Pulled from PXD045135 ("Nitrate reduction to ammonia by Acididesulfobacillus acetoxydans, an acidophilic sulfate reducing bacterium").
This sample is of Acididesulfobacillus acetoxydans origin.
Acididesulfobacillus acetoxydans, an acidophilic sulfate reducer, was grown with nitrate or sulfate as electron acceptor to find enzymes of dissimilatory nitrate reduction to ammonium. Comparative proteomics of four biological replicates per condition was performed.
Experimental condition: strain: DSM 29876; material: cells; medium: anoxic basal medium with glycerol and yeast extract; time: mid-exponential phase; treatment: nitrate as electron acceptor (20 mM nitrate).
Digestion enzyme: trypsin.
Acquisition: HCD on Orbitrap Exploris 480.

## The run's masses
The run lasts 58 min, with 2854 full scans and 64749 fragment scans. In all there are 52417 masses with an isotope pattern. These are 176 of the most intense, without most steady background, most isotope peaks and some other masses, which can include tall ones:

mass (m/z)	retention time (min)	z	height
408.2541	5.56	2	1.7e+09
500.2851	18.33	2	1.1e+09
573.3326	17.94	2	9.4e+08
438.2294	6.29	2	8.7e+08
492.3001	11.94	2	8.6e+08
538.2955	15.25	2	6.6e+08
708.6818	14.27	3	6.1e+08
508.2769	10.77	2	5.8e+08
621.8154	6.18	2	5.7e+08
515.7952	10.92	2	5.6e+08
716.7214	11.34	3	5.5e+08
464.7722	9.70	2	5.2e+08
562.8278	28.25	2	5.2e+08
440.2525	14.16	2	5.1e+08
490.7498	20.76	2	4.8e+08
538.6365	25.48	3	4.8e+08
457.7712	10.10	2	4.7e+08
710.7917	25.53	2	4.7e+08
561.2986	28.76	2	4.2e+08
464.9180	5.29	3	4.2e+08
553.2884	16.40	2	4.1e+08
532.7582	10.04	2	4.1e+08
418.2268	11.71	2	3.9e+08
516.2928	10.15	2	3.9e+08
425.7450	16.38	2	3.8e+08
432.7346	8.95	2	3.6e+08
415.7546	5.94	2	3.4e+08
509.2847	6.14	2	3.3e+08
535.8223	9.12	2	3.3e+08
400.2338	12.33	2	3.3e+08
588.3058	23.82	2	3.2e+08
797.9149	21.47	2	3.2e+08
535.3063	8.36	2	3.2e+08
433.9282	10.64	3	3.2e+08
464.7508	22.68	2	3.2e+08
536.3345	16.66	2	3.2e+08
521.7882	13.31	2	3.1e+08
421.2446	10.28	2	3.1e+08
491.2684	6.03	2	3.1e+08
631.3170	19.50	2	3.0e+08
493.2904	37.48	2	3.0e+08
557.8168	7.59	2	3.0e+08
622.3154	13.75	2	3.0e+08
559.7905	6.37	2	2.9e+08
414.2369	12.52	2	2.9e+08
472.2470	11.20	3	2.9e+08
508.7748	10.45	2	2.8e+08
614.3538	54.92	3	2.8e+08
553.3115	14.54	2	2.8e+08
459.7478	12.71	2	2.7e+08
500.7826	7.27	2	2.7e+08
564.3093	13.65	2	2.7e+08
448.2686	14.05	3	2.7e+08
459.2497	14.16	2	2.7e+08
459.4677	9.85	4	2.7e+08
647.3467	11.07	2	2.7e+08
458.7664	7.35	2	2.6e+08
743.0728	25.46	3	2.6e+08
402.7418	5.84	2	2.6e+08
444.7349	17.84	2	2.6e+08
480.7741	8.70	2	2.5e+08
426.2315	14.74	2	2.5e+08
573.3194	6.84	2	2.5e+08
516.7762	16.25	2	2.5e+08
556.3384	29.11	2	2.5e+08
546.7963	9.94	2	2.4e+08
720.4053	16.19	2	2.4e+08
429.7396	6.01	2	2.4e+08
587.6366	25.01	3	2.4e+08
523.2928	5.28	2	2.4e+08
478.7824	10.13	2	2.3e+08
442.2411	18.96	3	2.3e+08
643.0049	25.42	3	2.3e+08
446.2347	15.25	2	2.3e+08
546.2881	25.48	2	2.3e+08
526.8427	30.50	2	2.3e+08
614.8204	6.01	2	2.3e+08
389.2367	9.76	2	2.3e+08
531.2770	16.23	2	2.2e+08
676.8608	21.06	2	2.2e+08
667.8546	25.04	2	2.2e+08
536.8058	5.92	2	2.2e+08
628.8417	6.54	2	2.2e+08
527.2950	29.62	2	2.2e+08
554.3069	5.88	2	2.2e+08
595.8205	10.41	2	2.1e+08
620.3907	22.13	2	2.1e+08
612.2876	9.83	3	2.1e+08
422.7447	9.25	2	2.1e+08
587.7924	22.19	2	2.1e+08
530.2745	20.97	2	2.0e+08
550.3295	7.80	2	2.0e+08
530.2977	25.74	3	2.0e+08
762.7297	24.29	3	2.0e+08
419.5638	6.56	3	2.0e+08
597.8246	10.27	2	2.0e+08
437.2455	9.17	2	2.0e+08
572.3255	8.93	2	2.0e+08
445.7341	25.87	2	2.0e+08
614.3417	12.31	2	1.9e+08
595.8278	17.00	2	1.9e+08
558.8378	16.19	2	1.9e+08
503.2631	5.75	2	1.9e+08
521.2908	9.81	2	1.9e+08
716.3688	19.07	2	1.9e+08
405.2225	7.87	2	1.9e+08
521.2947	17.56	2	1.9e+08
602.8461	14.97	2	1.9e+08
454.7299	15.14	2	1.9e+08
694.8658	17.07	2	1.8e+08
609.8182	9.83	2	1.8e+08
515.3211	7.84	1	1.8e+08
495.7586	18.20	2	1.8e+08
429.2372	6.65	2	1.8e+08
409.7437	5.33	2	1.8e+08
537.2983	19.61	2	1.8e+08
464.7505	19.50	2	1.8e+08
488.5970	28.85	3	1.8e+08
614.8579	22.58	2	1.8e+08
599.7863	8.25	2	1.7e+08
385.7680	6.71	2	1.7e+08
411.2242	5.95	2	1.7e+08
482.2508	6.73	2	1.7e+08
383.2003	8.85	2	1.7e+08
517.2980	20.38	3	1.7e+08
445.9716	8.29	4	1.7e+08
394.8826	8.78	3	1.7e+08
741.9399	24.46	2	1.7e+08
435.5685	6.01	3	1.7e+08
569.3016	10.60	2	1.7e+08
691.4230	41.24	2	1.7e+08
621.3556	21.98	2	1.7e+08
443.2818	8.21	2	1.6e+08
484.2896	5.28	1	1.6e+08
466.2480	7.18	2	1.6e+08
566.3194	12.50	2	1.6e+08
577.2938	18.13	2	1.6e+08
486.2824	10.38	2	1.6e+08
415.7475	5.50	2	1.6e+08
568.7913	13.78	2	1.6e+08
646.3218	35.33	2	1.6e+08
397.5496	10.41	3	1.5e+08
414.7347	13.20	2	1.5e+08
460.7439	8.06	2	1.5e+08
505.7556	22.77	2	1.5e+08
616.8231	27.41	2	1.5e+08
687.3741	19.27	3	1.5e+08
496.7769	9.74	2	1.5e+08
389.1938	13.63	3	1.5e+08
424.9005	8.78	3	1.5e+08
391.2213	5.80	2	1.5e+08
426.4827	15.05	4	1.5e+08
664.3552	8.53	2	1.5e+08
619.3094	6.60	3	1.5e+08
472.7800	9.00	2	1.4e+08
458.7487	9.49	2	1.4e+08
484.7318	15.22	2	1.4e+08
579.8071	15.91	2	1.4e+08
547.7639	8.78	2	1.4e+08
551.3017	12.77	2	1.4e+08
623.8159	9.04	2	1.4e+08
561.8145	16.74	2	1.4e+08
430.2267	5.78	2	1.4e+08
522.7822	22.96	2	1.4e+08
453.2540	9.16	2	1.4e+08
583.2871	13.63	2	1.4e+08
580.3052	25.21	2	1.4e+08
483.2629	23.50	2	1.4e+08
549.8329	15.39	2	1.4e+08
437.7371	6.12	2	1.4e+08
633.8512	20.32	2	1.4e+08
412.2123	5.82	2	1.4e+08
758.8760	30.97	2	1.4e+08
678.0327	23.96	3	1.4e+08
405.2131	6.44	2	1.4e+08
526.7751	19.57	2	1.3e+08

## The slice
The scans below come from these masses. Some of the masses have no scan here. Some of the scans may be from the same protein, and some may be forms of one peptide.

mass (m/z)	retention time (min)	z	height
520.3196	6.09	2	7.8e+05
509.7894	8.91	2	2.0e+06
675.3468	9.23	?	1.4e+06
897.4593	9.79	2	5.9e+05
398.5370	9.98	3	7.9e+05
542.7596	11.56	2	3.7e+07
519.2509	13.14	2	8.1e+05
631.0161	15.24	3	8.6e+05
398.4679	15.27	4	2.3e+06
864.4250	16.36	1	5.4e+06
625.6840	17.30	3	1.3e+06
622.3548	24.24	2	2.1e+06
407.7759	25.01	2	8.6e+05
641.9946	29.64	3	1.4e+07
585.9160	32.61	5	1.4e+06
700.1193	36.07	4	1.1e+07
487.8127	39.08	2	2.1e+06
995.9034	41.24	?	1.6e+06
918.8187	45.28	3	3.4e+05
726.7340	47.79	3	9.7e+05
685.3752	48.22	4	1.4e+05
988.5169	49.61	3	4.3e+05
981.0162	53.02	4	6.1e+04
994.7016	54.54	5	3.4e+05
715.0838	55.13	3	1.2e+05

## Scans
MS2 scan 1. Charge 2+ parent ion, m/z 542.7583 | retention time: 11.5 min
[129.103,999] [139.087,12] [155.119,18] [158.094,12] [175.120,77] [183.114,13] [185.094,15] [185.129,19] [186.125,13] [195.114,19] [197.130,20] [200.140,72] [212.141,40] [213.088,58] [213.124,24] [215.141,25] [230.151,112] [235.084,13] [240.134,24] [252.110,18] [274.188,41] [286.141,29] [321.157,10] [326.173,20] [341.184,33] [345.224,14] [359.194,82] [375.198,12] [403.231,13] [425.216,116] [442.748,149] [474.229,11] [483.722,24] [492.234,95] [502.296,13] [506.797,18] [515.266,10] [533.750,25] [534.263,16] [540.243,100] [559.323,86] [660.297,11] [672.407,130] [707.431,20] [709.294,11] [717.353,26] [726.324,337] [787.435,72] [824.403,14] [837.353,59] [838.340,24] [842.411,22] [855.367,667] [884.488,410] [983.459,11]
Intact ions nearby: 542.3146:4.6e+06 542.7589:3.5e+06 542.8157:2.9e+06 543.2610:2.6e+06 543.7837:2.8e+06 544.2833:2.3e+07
Peak annotations: 175.120 -> y1, 425.216 -> y3, 540.243 -> y4, 726.324 -> y5, 855.367 -> y6, 983.459 -> y7, 492.234 -> y7^2, 230.151 -> b2, 359.194 -> b3, 660.297 -> b5, 158.094 -> y1-NH3, 321.157 -> y2-NH3, 709.294 -> y5-NH3, 837.353 -> y6-H2O, 838.340 -> y6-NH3, 483.722 -> y7-NH3^2, 212.141 -> b2-H2O, 213.124 -> b2-NH3, 341.184 -> b3-H2O, 533.750 -> p-H2O^2
Suggested sequence: TKEWDSYR
Probability correct: 99%
Protein: Glutamine synthetase (DEACI_1897, A0A8S0VWU5)
Probably co-isolated: AKPDLGVEVR, 2+, precursor 542.31. Ions: 200.140 -> b2, 274.188 -> y2, 403.231 -> y3, 559.323 -> y5, 672.407 -> y6, 787.435 -> y7, 884.488 -> y8

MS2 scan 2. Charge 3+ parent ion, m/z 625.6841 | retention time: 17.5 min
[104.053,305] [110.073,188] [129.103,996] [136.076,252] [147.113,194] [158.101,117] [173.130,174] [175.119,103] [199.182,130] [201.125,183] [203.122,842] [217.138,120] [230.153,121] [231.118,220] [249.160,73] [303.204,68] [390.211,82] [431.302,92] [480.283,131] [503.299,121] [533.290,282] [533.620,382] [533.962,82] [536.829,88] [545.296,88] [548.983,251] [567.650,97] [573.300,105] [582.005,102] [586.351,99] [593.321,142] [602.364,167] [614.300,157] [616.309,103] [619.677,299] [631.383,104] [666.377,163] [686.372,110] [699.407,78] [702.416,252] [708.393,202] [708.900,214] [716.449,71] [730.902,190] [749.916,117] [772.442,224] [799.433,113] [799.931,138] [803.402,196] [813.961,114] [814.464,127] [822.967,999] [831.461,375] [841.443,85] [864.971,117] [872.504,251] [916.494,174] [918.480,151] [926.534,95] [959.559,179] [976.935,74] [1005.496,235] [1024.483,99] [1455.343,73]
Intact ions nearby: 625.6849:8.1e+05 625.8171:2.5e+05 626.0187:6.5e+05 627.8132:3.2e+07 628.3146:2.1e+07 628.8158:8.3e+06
Peak annotations: 147.113 -> y1, 303.204 -> y3, 431.302 -> y4, 631.383 -> y6, 702.416 -> y7, 831.461 -> y8, 959.559 -> y9, 480.283 -> y9^2, 536.829 -> y10^2, 586.351 -> y11^2, 708.393 -> y13^2, 772.442 -> y14^2, 822.967 -> y15^2, 548.983 -> y15^3, 872.504 -> y16^2, 582.005 -> y16^3, 231.118 -> b2, 803.402 -> b7, 916.494 -> b8, 864.971 -> b16^2, 129.103 -> y1-H2O, 813.961 -> y15-H2O^2, 814.464 -> y15-NH3^2, 203.122 -> a2, 619.677 -> p-H2O^3, 173.130 -> internal VT-CO, 201.125 -> internal VT, 230.153 -> internal TK, 104.053 -> M immonium, 708.900 -> y13^2 iso1
Suggested sequence: MVTKEDVLKEAAEKGVK
Probability correct: 99%
Protein: Glutamine synthetase (DEACI_1897, A0A8S0VWU5)

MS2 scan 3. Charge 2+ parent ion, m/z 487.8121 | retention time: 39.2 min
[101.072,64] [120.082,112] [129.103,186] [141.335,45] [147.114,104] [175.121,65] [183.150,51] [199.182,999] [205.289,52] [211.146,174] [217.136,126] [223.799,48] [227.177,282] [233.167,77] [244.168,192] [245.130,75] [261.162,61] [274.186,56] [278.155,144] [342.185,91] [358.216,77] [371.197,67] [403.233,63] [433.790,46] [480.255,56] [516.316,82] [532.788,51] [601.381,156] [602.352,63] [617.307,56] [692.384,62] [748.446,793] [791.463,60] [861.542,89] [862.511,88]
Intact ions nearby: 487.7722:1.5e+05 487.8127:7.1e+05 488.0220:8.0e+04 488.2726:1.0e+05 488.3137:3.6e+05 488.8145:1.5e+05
Peak annotations: 147.114 -> y1, 278.155 -> y2, 601.381 -> y5, 748.446 -> y6, 227.177 -> b2, 129.103 -> y1-H2O, 199.182 -> a2, 183.150 -> internal LP-CO, 211.146 -> internal LP, 233.167 -> internal IF-CO, 261.162 -> internal IF, 342.185 -> internal PLM, 358.216 -> internal FLP, 120.082 -> F immonium
Suggested sequence: LIFLPLMK
Probability correct: 98%
Protein: Lambda repressor-like, DNA-binding domain protein (DEACI_1504, A0A8S0WYM4)

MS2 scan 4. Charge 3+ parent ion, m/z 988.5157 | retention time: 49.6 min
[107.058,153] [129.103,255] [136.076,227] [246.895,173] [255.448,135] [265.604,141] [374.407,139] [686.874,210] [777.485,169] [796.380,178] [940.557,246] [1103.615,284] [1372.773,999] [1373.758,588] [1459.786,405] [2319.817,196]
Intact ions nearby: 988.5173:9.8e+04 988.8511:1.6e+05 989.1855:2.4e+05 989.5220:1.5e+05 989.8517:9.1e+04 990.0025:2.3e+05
Peak annotations: 777.485 -> y7, 940.557 -> y8, 1103.615 -> y9, 1372.773 -> y12, 686.874 -> y12^2, 1459.786 -> y13, 796.380 -> b15^2, 129.103 -> y1-H2O, 136.076 -> Y immonium
Suggested sequence: GKNAFYDAQGPLELSPTAYYYIAGLLK
Probability correct: 60%
Other candidates: something unlisted - 40%
Protein: Glutamine synthetase (DEACI_1897, A0A8S0VWU5), if the peptide is right

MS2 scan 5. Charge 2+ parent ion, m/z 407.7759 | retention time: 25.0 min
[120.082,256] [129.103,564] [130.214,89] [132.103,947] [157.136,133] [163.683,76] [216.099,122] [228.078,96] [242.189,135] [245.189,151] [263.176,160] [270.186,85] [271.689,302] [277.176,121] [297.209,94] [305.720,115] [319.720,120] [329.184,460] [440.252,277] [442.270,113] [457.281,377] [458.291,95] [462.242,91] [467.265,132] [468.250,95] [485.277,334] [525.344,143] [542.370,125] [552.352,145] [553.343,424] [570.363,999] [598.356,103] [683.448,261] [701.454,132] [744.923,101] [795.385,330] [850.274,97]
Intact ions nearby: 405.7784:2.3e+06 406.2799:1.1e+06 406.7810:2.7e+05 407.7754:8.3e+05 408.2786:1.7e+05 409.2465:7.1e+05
Peak annotations: 132.103 -> y1, 245.189 -> y2, 701.454 -> y6, 242.189 -> b2, 457.281 -> b4, 570.363 -> b5, 683.448 -> b6, 440.252 -> b4-NH3, 552.352 -> b5-H2O, 553.343 -> b5-NH3, 277.176 -> b5-NH3^2, 542.370 -> a5, 216.099 -> internal TN, 329.184 -> internal TNL, 442.270 -> internal TNLL
Suggested sequence: LKTNLLI
Probability correct: 75%
Other candidates: something unlisted - 25%
Protein: Lambda repressor-like, DNA-binding domain protein (DEACI_1504, A0A8S0WYM4), if the peptide is right

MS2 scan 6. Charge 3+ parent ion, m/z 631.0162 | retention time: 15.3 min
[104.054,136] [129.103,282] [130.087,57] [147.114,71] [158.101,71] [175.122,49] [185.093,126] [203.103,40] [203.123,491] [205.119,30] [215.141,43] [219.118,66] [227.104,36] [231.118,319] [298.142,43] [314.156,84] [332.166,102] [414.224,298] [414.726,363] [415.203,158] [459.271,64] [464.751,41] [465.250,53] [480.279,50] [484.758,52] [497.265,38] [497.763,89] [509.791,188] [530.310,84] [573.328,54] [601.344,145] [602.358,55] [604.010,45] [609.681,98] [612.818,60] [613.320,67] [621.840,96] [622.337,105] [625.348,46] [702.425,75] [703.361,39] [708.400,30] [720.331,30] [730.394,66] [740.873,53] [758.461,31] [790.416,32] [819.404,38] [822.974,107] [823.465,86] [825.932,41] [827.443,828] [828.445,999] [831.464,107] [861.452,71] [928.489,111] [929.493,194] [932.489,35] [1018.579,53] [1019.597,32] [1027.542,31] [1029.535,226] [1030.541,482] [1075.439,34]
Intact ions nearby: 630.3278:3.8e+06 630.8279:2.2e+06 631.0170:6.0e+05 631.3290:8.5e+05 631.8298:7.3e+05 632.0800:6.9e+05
Relative to scan 2, the neutral mass is about 16.00 Da heavier. Shared peaks include that scan's y1, y7, y8, y13^2 and y15^2. Moved by the same mass: scan 2's b7 to 819.404, b8 to 932.489.
Peak annotations: 147.114 -> y1, 702.425 -> y7, 831.464 -> y8, 708.400 -> y13^2, 822.974 -> y15^2, 720.331 -> b6, 819.404 -> b7, 932.489 -> b8, 129.103 -> y1-H2O, 130.087 -> y1-NH3, 219.118 -> a2, 625.348 -> p-NH3^3, 104.054 -> M immonium
Suggested sequence: M[Oxidation]VTKEDVLKEAAEKGVK
Probability correct: 90%
Protein: Glutamine synthetase (DEACI_1897, A0A8S0VWU5)
Probably co-isolated: MVTTPEAAAAAAR, 2+, precursor 630.33. Ions: 175.122 -> y1, 231.118 -> b2, 332.166 -> b3, 459.271 -> y5, 530.310 -> y6, 730.394 -> y8, 827.443 -> y9

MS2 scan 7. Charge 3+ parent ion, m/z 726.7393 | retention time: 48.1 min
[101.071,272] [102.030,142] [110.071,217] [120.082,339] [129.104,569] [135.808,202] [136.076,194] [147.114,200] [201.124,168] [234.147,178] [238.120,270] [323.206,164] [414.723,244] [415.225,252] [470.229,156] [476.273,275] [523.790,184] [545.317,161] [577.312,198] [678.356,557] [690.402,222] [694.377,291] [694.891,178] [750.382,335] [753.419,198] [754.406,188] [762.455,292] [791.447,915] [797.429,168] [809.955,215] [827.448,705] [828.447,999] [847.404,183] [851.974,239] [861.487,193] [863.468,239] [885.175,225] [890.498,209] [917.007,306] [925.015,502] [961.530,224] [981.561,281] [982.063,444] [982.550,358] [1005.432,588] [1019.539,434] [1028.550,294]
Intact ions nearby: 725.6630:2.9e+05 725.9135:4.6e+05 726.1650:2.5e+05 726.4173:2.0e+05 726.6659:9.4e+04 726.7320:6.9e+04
Peak annotations: 147.114 -> y1, 234.147 -> y2, 476.273 -> y4, 577.312 -> y5, 690.402 -> y6, 890.498 -> y8, 1019.539 -> y9, 694.377 -> y13^2, 678.356 -> b7, 791.447 -> b8, 523.790 -> b11^2, 851.974 -> b17^2, 129.104 -> y1-H2O, 1028.550 -> b11-H2O, 110.071 -> H immonium
Suggested sequence: LAHGIDALPASLEEALTELSK
Probability correct: 90%
Protein: Glutamine synthetase (DEACI_1897, A0A8S0VWU5)

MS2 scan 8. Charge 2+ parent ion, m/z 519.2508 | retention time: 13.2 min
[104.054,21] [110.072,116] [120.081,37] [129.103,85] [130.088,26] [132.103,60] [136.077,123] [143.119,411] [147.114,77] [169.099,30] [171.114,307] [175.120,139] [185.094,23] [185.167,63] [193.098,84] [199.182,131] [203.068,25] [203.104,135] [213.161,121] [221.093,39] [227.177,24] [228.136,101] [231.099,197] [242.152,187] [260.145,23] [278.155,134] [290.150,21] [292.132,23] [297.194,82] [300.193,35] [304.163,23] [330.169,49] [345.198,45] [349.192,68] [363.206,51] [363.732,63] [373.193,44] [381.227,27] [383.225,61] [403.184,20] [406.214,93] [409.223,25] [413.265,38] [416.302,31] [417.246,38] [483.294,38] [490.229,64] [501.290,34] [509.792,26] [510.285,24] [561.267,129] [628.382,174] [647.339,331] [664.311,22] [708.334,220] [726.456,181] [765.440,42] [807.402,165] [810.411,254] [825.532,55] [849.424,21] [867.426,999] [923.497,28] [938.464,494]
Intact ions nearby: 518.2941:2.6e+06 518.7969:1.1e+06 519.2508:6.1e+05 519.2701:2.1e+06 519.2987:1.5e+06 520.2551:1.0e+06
Peak annotations: 175.120 -> y1, 290.150 -> y2, 490.229 -> y4, 561.267 -> y5, 708.334 -> y6, 807.402 -> y7, 231.099 -> b2, 330.169 -> b3, 203.104 -> a2, 120.081 -> F immonium
Suggested sequence: TEVFAAEDR
Probability correct: 99%
Protein: ABC transporter (DEACI_0198, A0A8S0WDU9)
Probably co-isolated: VAGYETIER, 2+, precursor 519.27. Ions: 171.114 -> b2, 228.136 -> b3, 304.163 -> y2, 417.246 -> y3, 647.339 -> y5, 867.426 -> y7, 938.464 -> y8

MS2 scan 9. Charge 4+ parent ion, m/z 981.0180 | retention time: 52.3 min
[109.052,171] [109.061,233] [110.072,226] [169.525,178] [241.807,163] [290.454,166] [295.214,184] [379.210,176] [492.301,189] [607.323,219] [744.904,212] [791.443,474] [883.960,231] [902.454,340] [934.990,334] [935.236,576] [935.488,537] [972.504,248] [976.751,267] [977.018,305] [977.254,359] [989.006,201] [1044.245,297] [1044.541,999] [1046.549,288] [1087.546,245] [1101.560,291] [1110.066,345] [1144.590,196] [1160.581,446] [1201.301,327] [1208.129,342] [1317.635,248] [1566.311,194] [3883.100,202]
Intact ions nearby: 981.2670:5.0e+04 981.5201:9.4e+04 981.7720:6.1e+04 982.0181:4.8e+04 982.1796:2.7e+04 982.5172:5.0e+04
Peak annotations: 902.454 -> y7, 989.006 -> y17^2, 1110.066 -> y19^2, 1160.581 -> y20^2, 379.210 -> b4, 492.301 -> b5, 607.323 -> b6, 791.443 -> b8, 744.904 -> b15^2, 1101.560 -> y19-NH3^2, 1208.129 -> y21-H2O^2, 976.751 -> p-NH3^4, 110.072 -> H immonium
Suggested sequence: LAHGIDALPASLEEALTELSKDSVMKDALGEHIYQR
Probability correct: 90%
Protein: Glutamine synthetase (DEACI_1897, A0A8S0VWU5)

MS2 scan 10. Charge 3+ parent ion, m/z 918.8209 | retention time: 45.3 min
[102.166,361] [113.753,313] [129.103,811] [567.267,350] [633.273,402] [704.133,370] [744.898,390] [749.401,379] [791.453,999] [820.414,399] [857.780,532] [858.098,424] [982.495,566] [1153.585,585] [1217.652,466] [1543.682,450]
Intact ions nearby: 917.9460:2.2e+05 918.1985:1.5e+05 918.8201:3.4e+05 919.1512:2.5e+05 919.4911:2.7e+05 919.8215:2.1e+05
Peak annotations: 1153.585 -> y10, 982.495 -> y18^2, 791.453 -> b8, 744.898 -> b15^2, 129.103 -> y1-H2O
Suggested sequence: LAHGIDALPASLEEALTELSKDSVM[Oxidation]K
Probability correct: 60%
Other candidates: something unlisted - 40%
Protein: Glutamine synthetase (DEACI_1897, A0A8S0VWU5), if the peptide is right

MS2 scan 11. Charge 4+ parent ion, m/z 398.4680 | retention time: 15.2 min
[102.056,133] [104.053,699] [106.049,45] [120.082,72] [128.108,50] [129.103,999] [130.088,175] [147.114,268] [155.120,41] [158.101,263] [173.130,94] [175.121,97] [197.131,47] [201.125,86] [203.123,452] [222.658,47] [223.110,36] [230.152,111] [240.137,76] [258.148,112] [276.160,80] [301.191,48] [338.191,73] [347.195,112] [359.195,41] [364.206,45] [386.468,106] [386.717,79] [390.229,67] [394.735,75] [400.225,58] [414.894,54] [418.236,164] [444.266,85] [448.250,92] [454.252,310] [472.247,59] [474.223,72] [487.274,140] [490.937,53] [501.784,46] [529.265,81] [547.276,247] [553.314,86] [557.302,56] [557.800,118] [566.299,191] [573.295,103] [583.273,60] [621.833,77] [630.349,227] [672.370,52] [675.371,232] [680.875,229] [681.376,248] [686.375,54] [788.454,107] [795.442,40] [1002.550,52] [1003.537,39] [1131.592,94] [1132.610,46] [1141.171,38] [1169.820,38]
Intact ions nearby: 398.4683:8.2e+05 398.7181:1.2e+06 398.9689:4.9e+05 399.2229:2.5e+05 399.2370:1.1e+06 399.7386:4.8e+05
Compared with scan 2, the neutral mass is about 284.19 Da lighter. Shared peaks include scan 2's y1. Moved by the same mass, divided by the ion's charge: that scan's y6 to 347.195 (y3 here), y7 to 418.236 (y4 here), y8 to 547.276 (y5 here), y9 to 675.371 (y6 here), y9^2 to 338.191 (y6^2 here).
Peak annotations: 147.114 -> y1, 276.160 -> y2, 347.195 -> y3, 418.236 -> y4, 547.276 -> y5, 675.371 -> y6, 338.191 -> y6^2, 788.454 -> y7, 394.735 -> y7^2, 444.266 -> y8^2, 1002.550 -> y9, 501.784 -> y9^2, 1131.592 -> y10, 566.299 -> y10^2, 630.349 -> y11^2, 680.875 -> y12^2, 454.252 -> y12^3, 487.274 -> y13^3, 129.103 -> y1-H2O, 130.088 -> y1-NH3, 258.148 -> y2-H2O, 400.225 -> y4-H2O, 529.265 -> y5-H2O, 557.302 -> y10-H2O^2, 621.833 -> y11-NH3^2, 672.370 -> y12-NH3^2, 203.123 -> a2, 173.130 -> internal VT-CO, 201.125 -> internal VT, 230.152 -> internal TK, 359.195 -> internal TKE, 472.247 -> internal KEDV, 474.223 -> internal TKED, 102.056 -> E immonium, 104.053 -> M immonium, 681.376 -> y12^2 iso1
Suggested sequence: MVTKEDVLKEAAEK
Probability correct: 99%
Protein: Glutamine synthetase (DEACI_1897, A0A8S0VWU5)

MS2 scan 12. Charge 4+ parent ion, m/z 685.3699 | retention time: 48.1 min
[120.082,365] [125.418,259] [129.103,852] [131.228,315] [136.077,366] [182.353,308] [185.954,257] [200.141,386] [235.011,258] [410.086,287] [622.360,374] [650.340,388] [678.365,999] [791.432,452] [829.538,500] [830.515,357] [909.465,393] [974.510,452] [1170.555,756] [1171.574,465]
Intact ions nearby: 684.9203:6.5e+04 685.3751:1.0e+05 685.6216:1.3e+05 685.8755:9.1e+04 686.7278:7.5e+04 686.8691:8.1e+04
Compared with scan 7, this peptide measures about 560.25 Da heavier. Recurring here: that scan's b7 and b8. Moved by the same mass, divided by the ion's charge: scan 7's y13^2 to 974.510 (y18^2 here).
Peak annotations: 974.510 -> y18^2, 678.365 -> b7, 791.432 -> b8, 129.103 -> y1-H2O
Suggested sequence: LAHGIDALPASLEEALTELSKDSVMK
Probability correct: 60%
Other candidates: something unlisted - 40%
Protein: Glutamine synthetase (DEACI_1897, A0A8S0VWU5), if the peptide is right

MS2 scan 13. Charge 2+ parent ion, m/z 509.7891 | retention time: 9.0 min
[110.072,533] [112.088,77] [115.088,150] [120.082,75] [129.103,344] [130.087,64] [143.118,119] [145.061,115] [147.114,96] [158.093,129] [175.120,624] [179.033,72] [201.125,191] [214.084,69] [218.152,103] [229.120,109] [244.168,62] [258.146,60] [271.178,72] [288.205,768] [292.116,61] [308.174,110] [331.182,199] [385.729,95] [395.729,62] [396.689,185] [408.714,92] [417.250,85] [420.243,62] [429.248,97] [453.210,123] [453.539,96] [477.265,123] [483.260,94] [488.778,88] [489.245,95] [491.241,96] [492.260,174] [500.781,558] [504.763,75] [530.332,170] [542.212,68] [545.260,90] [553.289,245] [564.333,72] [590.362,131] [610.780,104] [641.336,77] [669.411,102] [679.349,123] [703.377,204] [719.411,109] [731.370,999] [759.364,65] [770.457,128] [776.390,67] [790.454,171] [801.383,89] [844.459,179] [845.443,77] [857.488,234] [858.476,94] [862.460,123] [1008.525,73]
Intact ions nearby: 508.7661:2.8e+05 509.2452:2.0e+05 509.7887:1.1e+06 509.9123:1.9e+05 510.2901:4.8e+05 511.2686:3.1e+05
Peak annotations: 175.120 -> y1, 288.205 -> y2, 417.250 -> y3, 530.332 -> y4, 145.061 -> b2, 489.245 -> b5, 731.370 -> b7, 844.459 -> b8, 158.093 -> y1-NH3, 271.178 -> y2-NH3, 669.411 -> y5-NH3, 770.457 -> y6-NH3, 385.729 -> y6-NH3^2, 857.488 -> y7-NH3, 429.248 -> y7-NH3^2, 214.084 -> b3-H2O, 703.377 -> a7, 500.781 -> p-H2O^2, 112.088 -> R-NH3 immonium
Suggested sequence: GSSTRIELR
Probability correct: 99%
Protein: Glutamine synthetase (DEACI_1897, A0A8S0VWU5)

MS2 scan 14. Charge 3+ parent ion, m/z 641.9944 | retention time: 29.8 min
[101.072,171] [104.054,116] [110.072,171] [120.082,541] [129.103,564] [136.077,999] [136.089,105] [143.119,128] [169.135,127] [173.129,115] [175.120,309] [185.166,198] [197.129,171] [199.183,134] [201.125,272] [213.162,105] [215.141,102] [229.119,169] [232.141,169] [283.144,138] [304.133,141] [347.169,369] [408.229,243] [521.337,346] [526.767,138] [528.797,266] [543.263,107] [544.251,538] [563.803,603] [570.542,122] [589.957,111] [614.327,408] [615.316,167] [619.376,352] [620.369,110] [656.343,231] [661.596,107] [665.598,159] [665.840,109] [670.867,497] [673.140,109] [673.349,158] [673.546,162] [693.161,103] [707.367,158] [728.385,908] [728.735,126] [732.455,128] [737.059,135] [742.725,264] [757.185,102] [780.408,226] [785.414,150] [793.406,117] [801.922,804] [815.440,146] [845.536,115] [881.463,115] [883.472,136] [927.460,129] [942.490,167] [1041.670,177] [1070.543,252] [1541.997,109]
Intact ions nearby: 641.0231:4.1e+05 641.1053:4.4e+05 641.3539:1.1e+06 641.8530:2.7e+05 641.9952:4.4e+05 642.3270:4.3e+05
Peak annotations: 175.120 -> y1, 815.440 -> y7, 408.229 -> y7^2, 563.803 -> y10^2, 614.327 -> y11^2, 670.867 -> y12^2, 728.385 -> y13^2, 801.922 -> y14^2, 793.406 -> y14-NH3^2, 304.133 -> b3-H2O, 120.082 -> F immonium, 136.077 -> Y immonium
Suggested sequence: ASYFDLTPVDLGENARR
Probability correct: 90%
Protein: Glutamine synthetase (DEACI_1897, A0A8S0VWU5)

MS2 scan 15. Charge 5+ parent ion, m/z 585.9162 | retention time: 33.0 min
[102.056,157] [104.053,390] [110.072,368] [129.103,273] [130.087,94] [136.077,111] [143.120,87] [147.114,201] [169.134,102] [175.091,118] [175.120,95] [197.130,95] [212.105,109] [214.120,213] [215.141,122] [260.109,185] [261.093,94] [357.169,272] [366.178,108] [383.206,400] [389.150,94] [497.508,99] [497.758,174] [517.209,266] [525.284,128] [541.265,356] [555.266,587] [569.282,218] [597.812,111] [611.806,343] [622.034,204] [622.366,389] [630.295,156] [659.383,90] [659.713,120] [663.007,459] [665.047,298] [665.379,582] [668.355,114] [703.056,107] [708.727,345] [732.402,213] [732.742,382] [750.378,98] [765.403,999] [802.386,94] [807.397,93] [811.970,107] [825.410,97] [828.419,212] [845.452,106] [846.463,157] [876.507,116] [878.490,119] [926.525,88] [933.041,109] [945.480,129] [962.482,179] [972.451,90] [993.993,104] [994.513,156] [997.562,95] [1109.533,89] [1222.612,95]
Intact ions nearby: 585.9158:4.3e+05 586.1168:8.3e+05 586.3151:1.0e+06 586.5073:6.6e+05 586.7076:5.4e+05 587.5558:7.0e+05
Peak annotations: 147.114 -> y1, 926.525 -> y9, 811.970 -> y15^2, 622.034 -> y17^3, 665.047 -> y18^3, 708.727 -> y19^3, 732.402 -> y20^3, 846.463 -> y23^3, 260.109 -> b2, 389.150 -> b3, 517.209 -> b4, 630.295 -> b5, 802.386 -> b7, 129.103 -> y1-H2O, 130.087 -> y1-NH3, 102.056 -> E immonium, 104.053 -> M immonium, 110.072 -> H immonium, 622.366 -> y17^3 iso1, 665.379 -> y18^3 iso1, 732.742 -> y20^3 iso1
Suggested sequence: MQEQITAMELQNLREAIAAHTLSAKK
Probability correct: 90%
Protein: Ferritin-related protein (DEACI_2869, A0A8S0XC94)

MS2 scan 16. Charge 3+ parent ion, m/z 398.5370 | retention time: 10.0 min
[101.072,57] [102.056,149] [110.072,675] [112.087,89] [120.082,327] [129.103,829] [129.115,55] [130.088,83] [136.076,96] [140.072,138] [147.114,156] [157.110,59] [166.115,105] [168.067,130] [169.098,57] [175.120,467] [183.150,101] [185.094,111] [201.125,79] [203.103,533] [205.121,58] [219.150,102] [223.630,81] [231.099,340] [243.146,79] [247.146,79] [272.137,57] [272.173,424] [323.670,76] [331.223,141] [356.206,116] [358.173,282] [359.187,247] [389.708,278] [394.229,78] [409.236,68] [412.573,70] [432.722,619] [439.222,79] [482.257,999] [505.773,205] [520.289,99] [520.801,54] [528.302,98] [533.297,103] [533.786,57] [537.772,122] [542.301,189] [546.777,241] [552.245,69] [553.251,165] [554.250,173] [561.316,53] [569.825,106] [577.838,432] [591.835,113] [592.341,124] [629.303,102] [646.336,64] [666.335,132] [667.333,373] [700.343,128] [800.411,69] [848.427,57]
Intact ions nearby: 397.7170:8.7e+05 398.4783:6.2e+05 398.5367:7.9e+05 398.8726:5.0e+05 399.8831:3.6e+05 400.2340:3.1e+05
Against scan 8, the neutral mass is about 156.10 Da heavier. The peaks in common include that scan's b2 and y1. Shifted by that mass: scan 8's y4 to 646.336 (y5 here).
Peak annotations: 175.120 -> y1, 331.223 -> y2, 166.115 -> y2^2, 223.630 -> y3^2, 646.336 -> y5, 323.670 -> y5^2, 359.187 -> y6^2, 432.722 -> y7^2, 482.257 -> y8^2, 546.777 -> y9^2, 231.099 -> b2, 157.110 -> y1-H2O, 629.303 -> y5-NH3, 700.343 -> y6-NH3, 537.772 -> y9-H2O^2, 203.103 -> a2, 102.056 -> E immonium, 112.087 -> R-NH3 immonium, 120.082 -> F immonium, 129.115 -> R immonium
Suggested sequence: TEVFAAEDRR
Probability correct: 99%
Protein: ABC transporter (DEACI_0198, A0A8S0WDU9)

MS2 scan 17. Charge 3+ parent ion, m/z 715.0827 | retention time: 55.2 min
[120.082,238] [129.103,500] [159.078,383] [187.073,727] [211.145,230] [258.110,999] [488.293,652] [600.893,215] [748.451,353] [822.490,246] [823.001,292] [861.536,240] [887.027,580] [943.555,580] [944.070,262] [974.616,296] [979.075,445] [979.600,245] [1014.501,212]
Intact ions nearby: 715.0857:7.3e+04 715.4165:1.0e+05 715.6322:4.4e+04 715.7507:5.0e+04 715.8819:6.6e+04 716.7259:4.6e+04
Peak annotations: 488.293 -> y4, 748.451 -> y6, 861.536 -> y7, 974.616 -> y8, 822.490 -> y14^2, 887.027 -> y15^2, 943.555 -> y16^2, 979.075 -> y17^2, 187.073 -> b2, 258.110 -> b3, 129.103 -> y1-H2O, 159.078 -> a2, 211.145 -> internal LP, 120.082 -> F immonium
Suggested sequence: GEALEEADLLKLIFLPLMK
Probability correct: 90%
Protein: Lambda repressor-like, DNA-binding domain protein (DEACI_1504, A0A8S0WYM4)

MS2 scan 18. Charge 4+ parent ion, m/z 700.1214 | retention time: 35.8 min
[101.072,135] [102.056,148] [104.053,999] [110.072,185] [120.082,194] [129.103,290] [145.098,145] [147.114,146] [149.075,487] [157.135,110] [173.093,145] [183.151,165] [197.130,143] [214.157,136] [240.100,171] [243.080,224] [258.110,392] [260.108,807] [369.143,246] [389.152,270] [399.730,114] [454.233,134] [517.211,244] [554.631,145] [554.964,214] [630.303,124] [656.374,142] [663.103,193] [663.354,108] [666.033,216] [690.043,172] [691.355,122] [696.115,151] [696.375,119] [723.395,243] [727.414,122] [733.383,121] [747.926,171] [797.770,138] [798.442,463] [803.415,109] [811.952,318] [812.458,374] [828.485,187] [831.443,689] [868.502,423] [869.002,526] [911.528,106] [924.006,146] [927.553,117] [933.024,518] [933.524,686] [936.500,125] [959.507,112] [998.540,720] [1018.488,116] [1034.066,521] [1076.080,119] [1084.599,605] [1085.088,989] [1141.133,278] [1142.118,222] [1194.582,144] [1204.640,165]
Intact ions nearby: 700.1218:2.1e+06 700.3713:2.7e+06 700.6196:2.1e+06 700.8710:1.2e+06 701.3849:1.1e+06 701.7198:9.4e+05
Relative to scan 15, the neutral mass is about 128.09 Da lighter. Shared peaks include scan 15's b2, b3, b4, b5 and y1. Shifted by that mass, divided by the ion's charge: scan 15's y9 to 798.442 (y8 here), y15^2 to 747.926 (y14^2 here), y19^3 to 666.033 (y18^3 here).
Peak annotations: 147.114 -> y1, 656.374 -> y6, 727.414 -> y7, 798.442 -> y8, 399.730 -> y8^2, 911.528 -> y9, 747.926 -> y14^2, 811.952 -> y15^2, 868.502 -> y16^2, 933.024 -> y17^2, 998.540 -> y18^2, 666.033 -> y18^3, 1034.066 -> y19^2, 1084.599 -> y20^2, 723.395 -> y20^3, 1141.133 -> y21^2, 260.108 -> b2, 389.152 -> b3, 517.211 -> b4, 630.303 -> b5, 129.103 -> y1-H2O, 924.006 -> y17-H2O^2, 1076.080 -> y20-NH3^2, 243.080 -> b2-NH3, 145.098 -> internal TA-CO, 173.093 -> internal TA, 240.100 -> internal QE-H2O, 258.110 -> internal QE, 101.072 -> Q immonium, 102.056 -> E immonium, 104.053 -> M immonium, 110.072 -> H immonium, 812.458 -> y15^2 iso1, 869.002 -> y16^2 iso1, 933.524 -> y17^2 iso1
Suggested sequence: MQEQITAMELQNLREAIAAHTLSAK
Probability correct: 99%
Protein: Ferritin-related protein (DEACI_2869, A0A8S0XC94)

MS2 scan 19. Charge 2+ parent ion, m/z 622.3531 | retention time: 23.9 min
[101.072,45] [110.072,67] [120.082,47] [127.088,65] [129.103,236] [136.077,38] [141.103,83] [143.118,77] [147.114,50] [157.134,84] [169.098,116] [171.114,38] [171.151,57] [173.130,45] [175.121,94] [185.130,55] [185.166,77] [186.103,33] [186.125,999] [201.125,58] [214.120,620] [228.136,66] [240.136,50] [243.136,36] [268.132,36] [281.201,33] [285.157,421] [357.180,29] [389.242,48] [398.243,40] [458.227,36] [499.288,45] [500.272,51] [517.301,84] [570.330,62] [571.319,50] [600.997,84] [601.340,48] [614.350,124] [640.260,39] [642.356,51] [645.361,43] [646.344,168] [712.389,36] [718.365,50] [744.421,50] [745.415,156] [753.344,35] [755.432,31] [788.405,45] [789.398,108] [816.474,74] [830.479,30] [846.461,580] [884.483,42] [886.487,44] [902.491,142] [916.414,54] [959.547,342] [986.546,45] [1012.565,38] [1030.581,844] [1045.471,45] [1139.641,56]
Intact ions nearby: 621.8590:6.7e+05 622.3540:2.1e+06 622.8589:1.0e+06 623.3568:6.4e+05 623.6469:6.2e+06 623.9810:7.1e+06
Peak annotations: 147.114 -> y1, 389.242 -> y3, 517.301 -> y4, 646.344 -> y5, 745.415 -> y6, 846.461 -> y7, 959.547 -> y8, 1030.581 -> y9, 214.120 -> b2, 285.157 -> b3, 398.243 -> b4, 499.288 -> b5, 129.103 -> y1-H2O, 500.272 -> y4-NH3, 1012.565 -> y9-H2O, 268.132 -> b3-NH3, 186.125 -> a2, 143.118 -> internal VA-CO, 157.134 -> internal AI-CO, 171.114 -> internal VA, 173.130 -> internal TV-CO, 185.130 -> internal AI, 201.125 -> internal TV, 243.136 -> internal LE, 357.180 -> internal VEQ, 458.227 -> internal TVEQ, 101.072 -> Q immonium
Suggested sequence: NVAITVEQLEK
Probability correct: 99%
Protein: Glutamine synthetase (DEACI_1897, A0A8S0VWU5)

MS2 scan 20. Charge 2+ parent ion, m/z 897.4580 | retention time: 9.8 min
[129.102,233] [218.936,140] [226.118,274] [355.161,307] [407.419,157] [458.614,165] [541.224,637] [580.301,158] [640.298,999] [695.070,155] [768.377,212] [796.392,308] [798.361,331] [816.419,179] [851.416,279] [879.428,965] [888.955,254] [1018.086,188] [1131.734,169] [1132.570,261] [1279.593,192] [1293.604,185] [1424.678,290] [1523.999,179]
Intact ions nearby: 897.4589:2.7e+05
Peak annotations: 816.419 -> y7, 1132.570 -> y10, 1424.678 -> y12, 129.102 -> y1-H2O, 888.955 -> p-NH3^2
Suggested sequence: KLQEYSTQANDQQIK
Probability correct: 60%
Other candidates: something unlisted - 40%
Protein: Ferritin-related protein (DEACI_2869, A0A8S0XC94), if the peptide is right

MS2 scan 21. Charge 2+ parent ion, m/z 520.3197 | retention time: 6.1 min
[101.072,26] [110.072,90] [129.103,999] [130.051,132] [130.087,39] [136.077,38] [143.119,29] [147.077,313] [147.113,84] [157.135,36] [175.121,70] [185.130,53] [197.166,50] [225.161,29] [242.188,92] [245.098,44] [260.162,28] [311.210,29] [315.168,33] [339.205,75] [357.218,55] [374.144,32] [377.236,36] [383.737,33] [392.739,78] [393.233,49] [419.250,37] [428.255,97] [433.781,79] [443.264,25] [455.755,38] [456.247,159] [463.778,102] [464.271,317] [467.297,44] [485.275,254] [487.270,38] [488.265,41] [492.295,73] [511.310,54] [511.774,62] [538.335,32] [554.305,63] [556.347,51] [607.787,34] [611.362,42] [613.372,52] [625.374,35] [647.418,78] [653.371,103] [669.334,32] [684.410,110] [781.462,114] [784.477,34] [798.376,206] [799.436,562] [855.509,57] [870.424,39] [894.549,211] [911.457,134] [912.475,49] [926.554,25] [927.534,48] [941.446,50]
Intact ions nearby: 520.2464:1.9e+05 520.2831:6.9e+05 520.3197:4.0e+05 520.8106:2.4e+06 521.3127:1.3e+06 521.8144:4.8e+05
Peak annotations: 147.113 -> y1, 647.418 -> y6, 784.477 -> y7, 392.739 -> y7^2, 855.509 -> y8, 428.255 -> y8^2, 926.554 -> y9, 463.778 -> y9^2, 185.130 -> b2, 393.233 -> b4, 129.103 -> y1-H2O, 130.087 -> y1-NH3, 383.737 -> y7-H2O^2, 419.250 -> y8-H2O^2, 157.135 -> a2, 511.310 -> p-H2O^2, 110.072 -> H immonium
Suggested sequence: IAAHTLSAKK
Probability correct: 80%
Other candidates: something unlisted - 20%
Protein: Ferritin-related protein (DEACI_2869, A0A8S0XC94), if the peptide is right

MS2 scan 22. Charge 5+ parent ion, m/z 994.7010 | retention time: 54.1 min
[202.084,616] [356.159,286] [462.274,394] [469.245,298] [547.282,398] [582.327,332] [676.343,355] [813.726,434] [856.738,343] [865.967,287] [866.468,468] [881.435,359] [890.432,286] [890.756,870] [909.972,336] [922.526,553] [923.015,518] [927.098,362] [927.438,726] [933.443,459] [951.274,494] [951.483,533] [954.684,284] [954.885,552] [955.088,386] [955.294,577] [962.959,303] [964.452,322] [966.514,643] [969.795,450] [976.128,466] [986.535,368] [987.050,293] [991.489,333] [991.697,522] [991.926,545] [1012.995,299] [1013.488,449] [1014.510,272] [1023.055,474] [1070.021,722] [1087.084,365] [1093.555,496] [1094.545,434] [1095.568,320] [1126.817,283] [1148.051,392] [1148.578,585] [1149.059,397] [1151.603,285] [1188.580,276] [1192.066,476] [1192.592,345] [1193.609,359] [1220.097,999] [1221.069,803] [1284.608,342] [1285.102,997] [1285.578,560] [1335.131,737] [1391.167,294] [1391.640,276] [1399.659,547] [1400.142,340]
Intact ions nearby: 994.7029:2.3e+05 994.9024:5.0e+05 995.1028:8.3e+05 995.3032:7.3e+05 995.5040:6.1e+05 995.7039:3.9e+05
Peak annotations: no ion series assigned
Suggested sequence: not identified

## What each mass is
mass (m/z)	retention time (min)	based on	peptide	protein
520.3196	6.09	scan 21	IAAHTLSAKK (uncertain)	Ferritin-related protein (A0A8S0XC94), if the peptide is right
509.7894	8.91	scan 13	GSSTRIELR	Glutamine synthetase (A0A8S0VWU5)
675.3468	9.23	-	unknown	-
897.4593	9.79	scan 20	KLQEYSTQANDQQIK (uncertain)	Ferritin-related protein (A0A8S0XC94), if the peptide is right
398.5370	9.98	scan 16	TEVFAAEDRR	ABC transporter (A0A8S0WDU9)
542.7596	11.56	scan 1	TKEWDSYR	Glutamine synthetase (A0A8S0VWU5)
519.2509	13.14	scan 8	TEVFAAEDR	ABC transporter (A0A8S0WDU9)
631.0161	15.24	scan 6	M[Oxidation]VTKEDVLKEAAEKGVK	Glutamine synthetase (A0A8S0VWU5)
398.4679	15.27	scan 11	MVTKEDVLKEAAEK	Glutamine synthetase (A0A8S0VWU5)
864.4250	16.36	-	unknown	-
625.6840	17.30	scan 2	MVTKEDVLKEAAEKGVK	Glutamine synthetase (A0A8S0VWU5)
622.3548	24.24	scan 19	NVAITVEQLEK	Glutamine synthetase (A0A8S0VWU5)
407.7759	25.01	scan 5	LKTNLLI (uncertain)	Lambda repressor-like, DNA-binding domain protein (A0A8S0WYM4), if the peptide is right
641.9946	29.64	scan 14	ASYFDLTPVDLGENARR	Glutamine synthetase (A0A8S0VWU5)
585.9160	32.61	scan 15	MQEQITAMELQNLREAIAAHTLSAKK	Ferritin-related protein (A0A8S0XC94)
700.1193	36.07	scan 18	MQEQITAMELQNLREAIAAHTLSAK	Ferritin-related protein (A0A8S0XC94)
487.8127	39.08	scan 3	LIFLPLMK	Lambda repressor-like, DNA-binding domain protein (A0A8S0WYM4)
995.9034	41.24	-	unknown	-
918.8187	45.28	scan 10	LAHGIDALPASLEEALTELSKDSVM[Oxidation]K (uncertain)	Glutamine synthetase (A0A8S0VWU5), if the peptide is right
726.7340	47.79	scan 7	LAHGIDALPASLEEALTELSK	Glutamine synthetase (A0A8S0VWU5)
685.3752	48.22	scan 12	LAHGIDALPASLEEALTELSKDSVMK (uncertain)	Glutamine synthetase (A0A8S0VWU5), if the peptide is right
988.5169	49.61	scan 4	GKNAFYDAQGPLELSPTAYYYIAGLLK (uncertain)	Glutamine synthetase (A0A8S0VWU5), if the peptide is right
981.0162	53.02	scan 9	LAHGIDALPASLEEALTELSKDSVMKDALGEHIYQR	Glutamine synthetase (A0A8S0VWU5)
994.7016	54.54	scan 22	unknown	-
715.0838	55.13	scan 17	GEALEEADLLKLIFLPLMK	Lambda repressor-like, DNA-binding domain protein (A0A8S0WYM4)

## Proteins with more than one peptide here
- Scans 1, 2, 6, 7, 9, 11, 13, 14 and 19: 8 peptides of Glutamine synthetase (DEACI_1897, A0A8S0VWU5). These scans cover residues 1-17, 32-42, 151-167, 324-332, 378-413 and 419-426 of its 441 residues. Scans 4, 10 and 12 may belong here too.
- Scans 3 and 17: 2 peptides of Lambda repressor-like, DNA-binding domain protein (DEACI_1504, A0A8S0WYM4). These scans cover residues 149-167 of its 297 residues. Scan 5 may belong here too.
- Scans 8 and 16: 2 peptides of ABC transporter (DEACI_0198, A0A8S0WDU9). These scans cover residues 239-248 of its 443 residues.
- Scans 15 and 18: 2 peptides of Ferritin-related protein (DEACI_2869, A0A8S0XC94). These scans cover residues 1-26 of its 62 residues. Scans 20 and 21 may belong here too.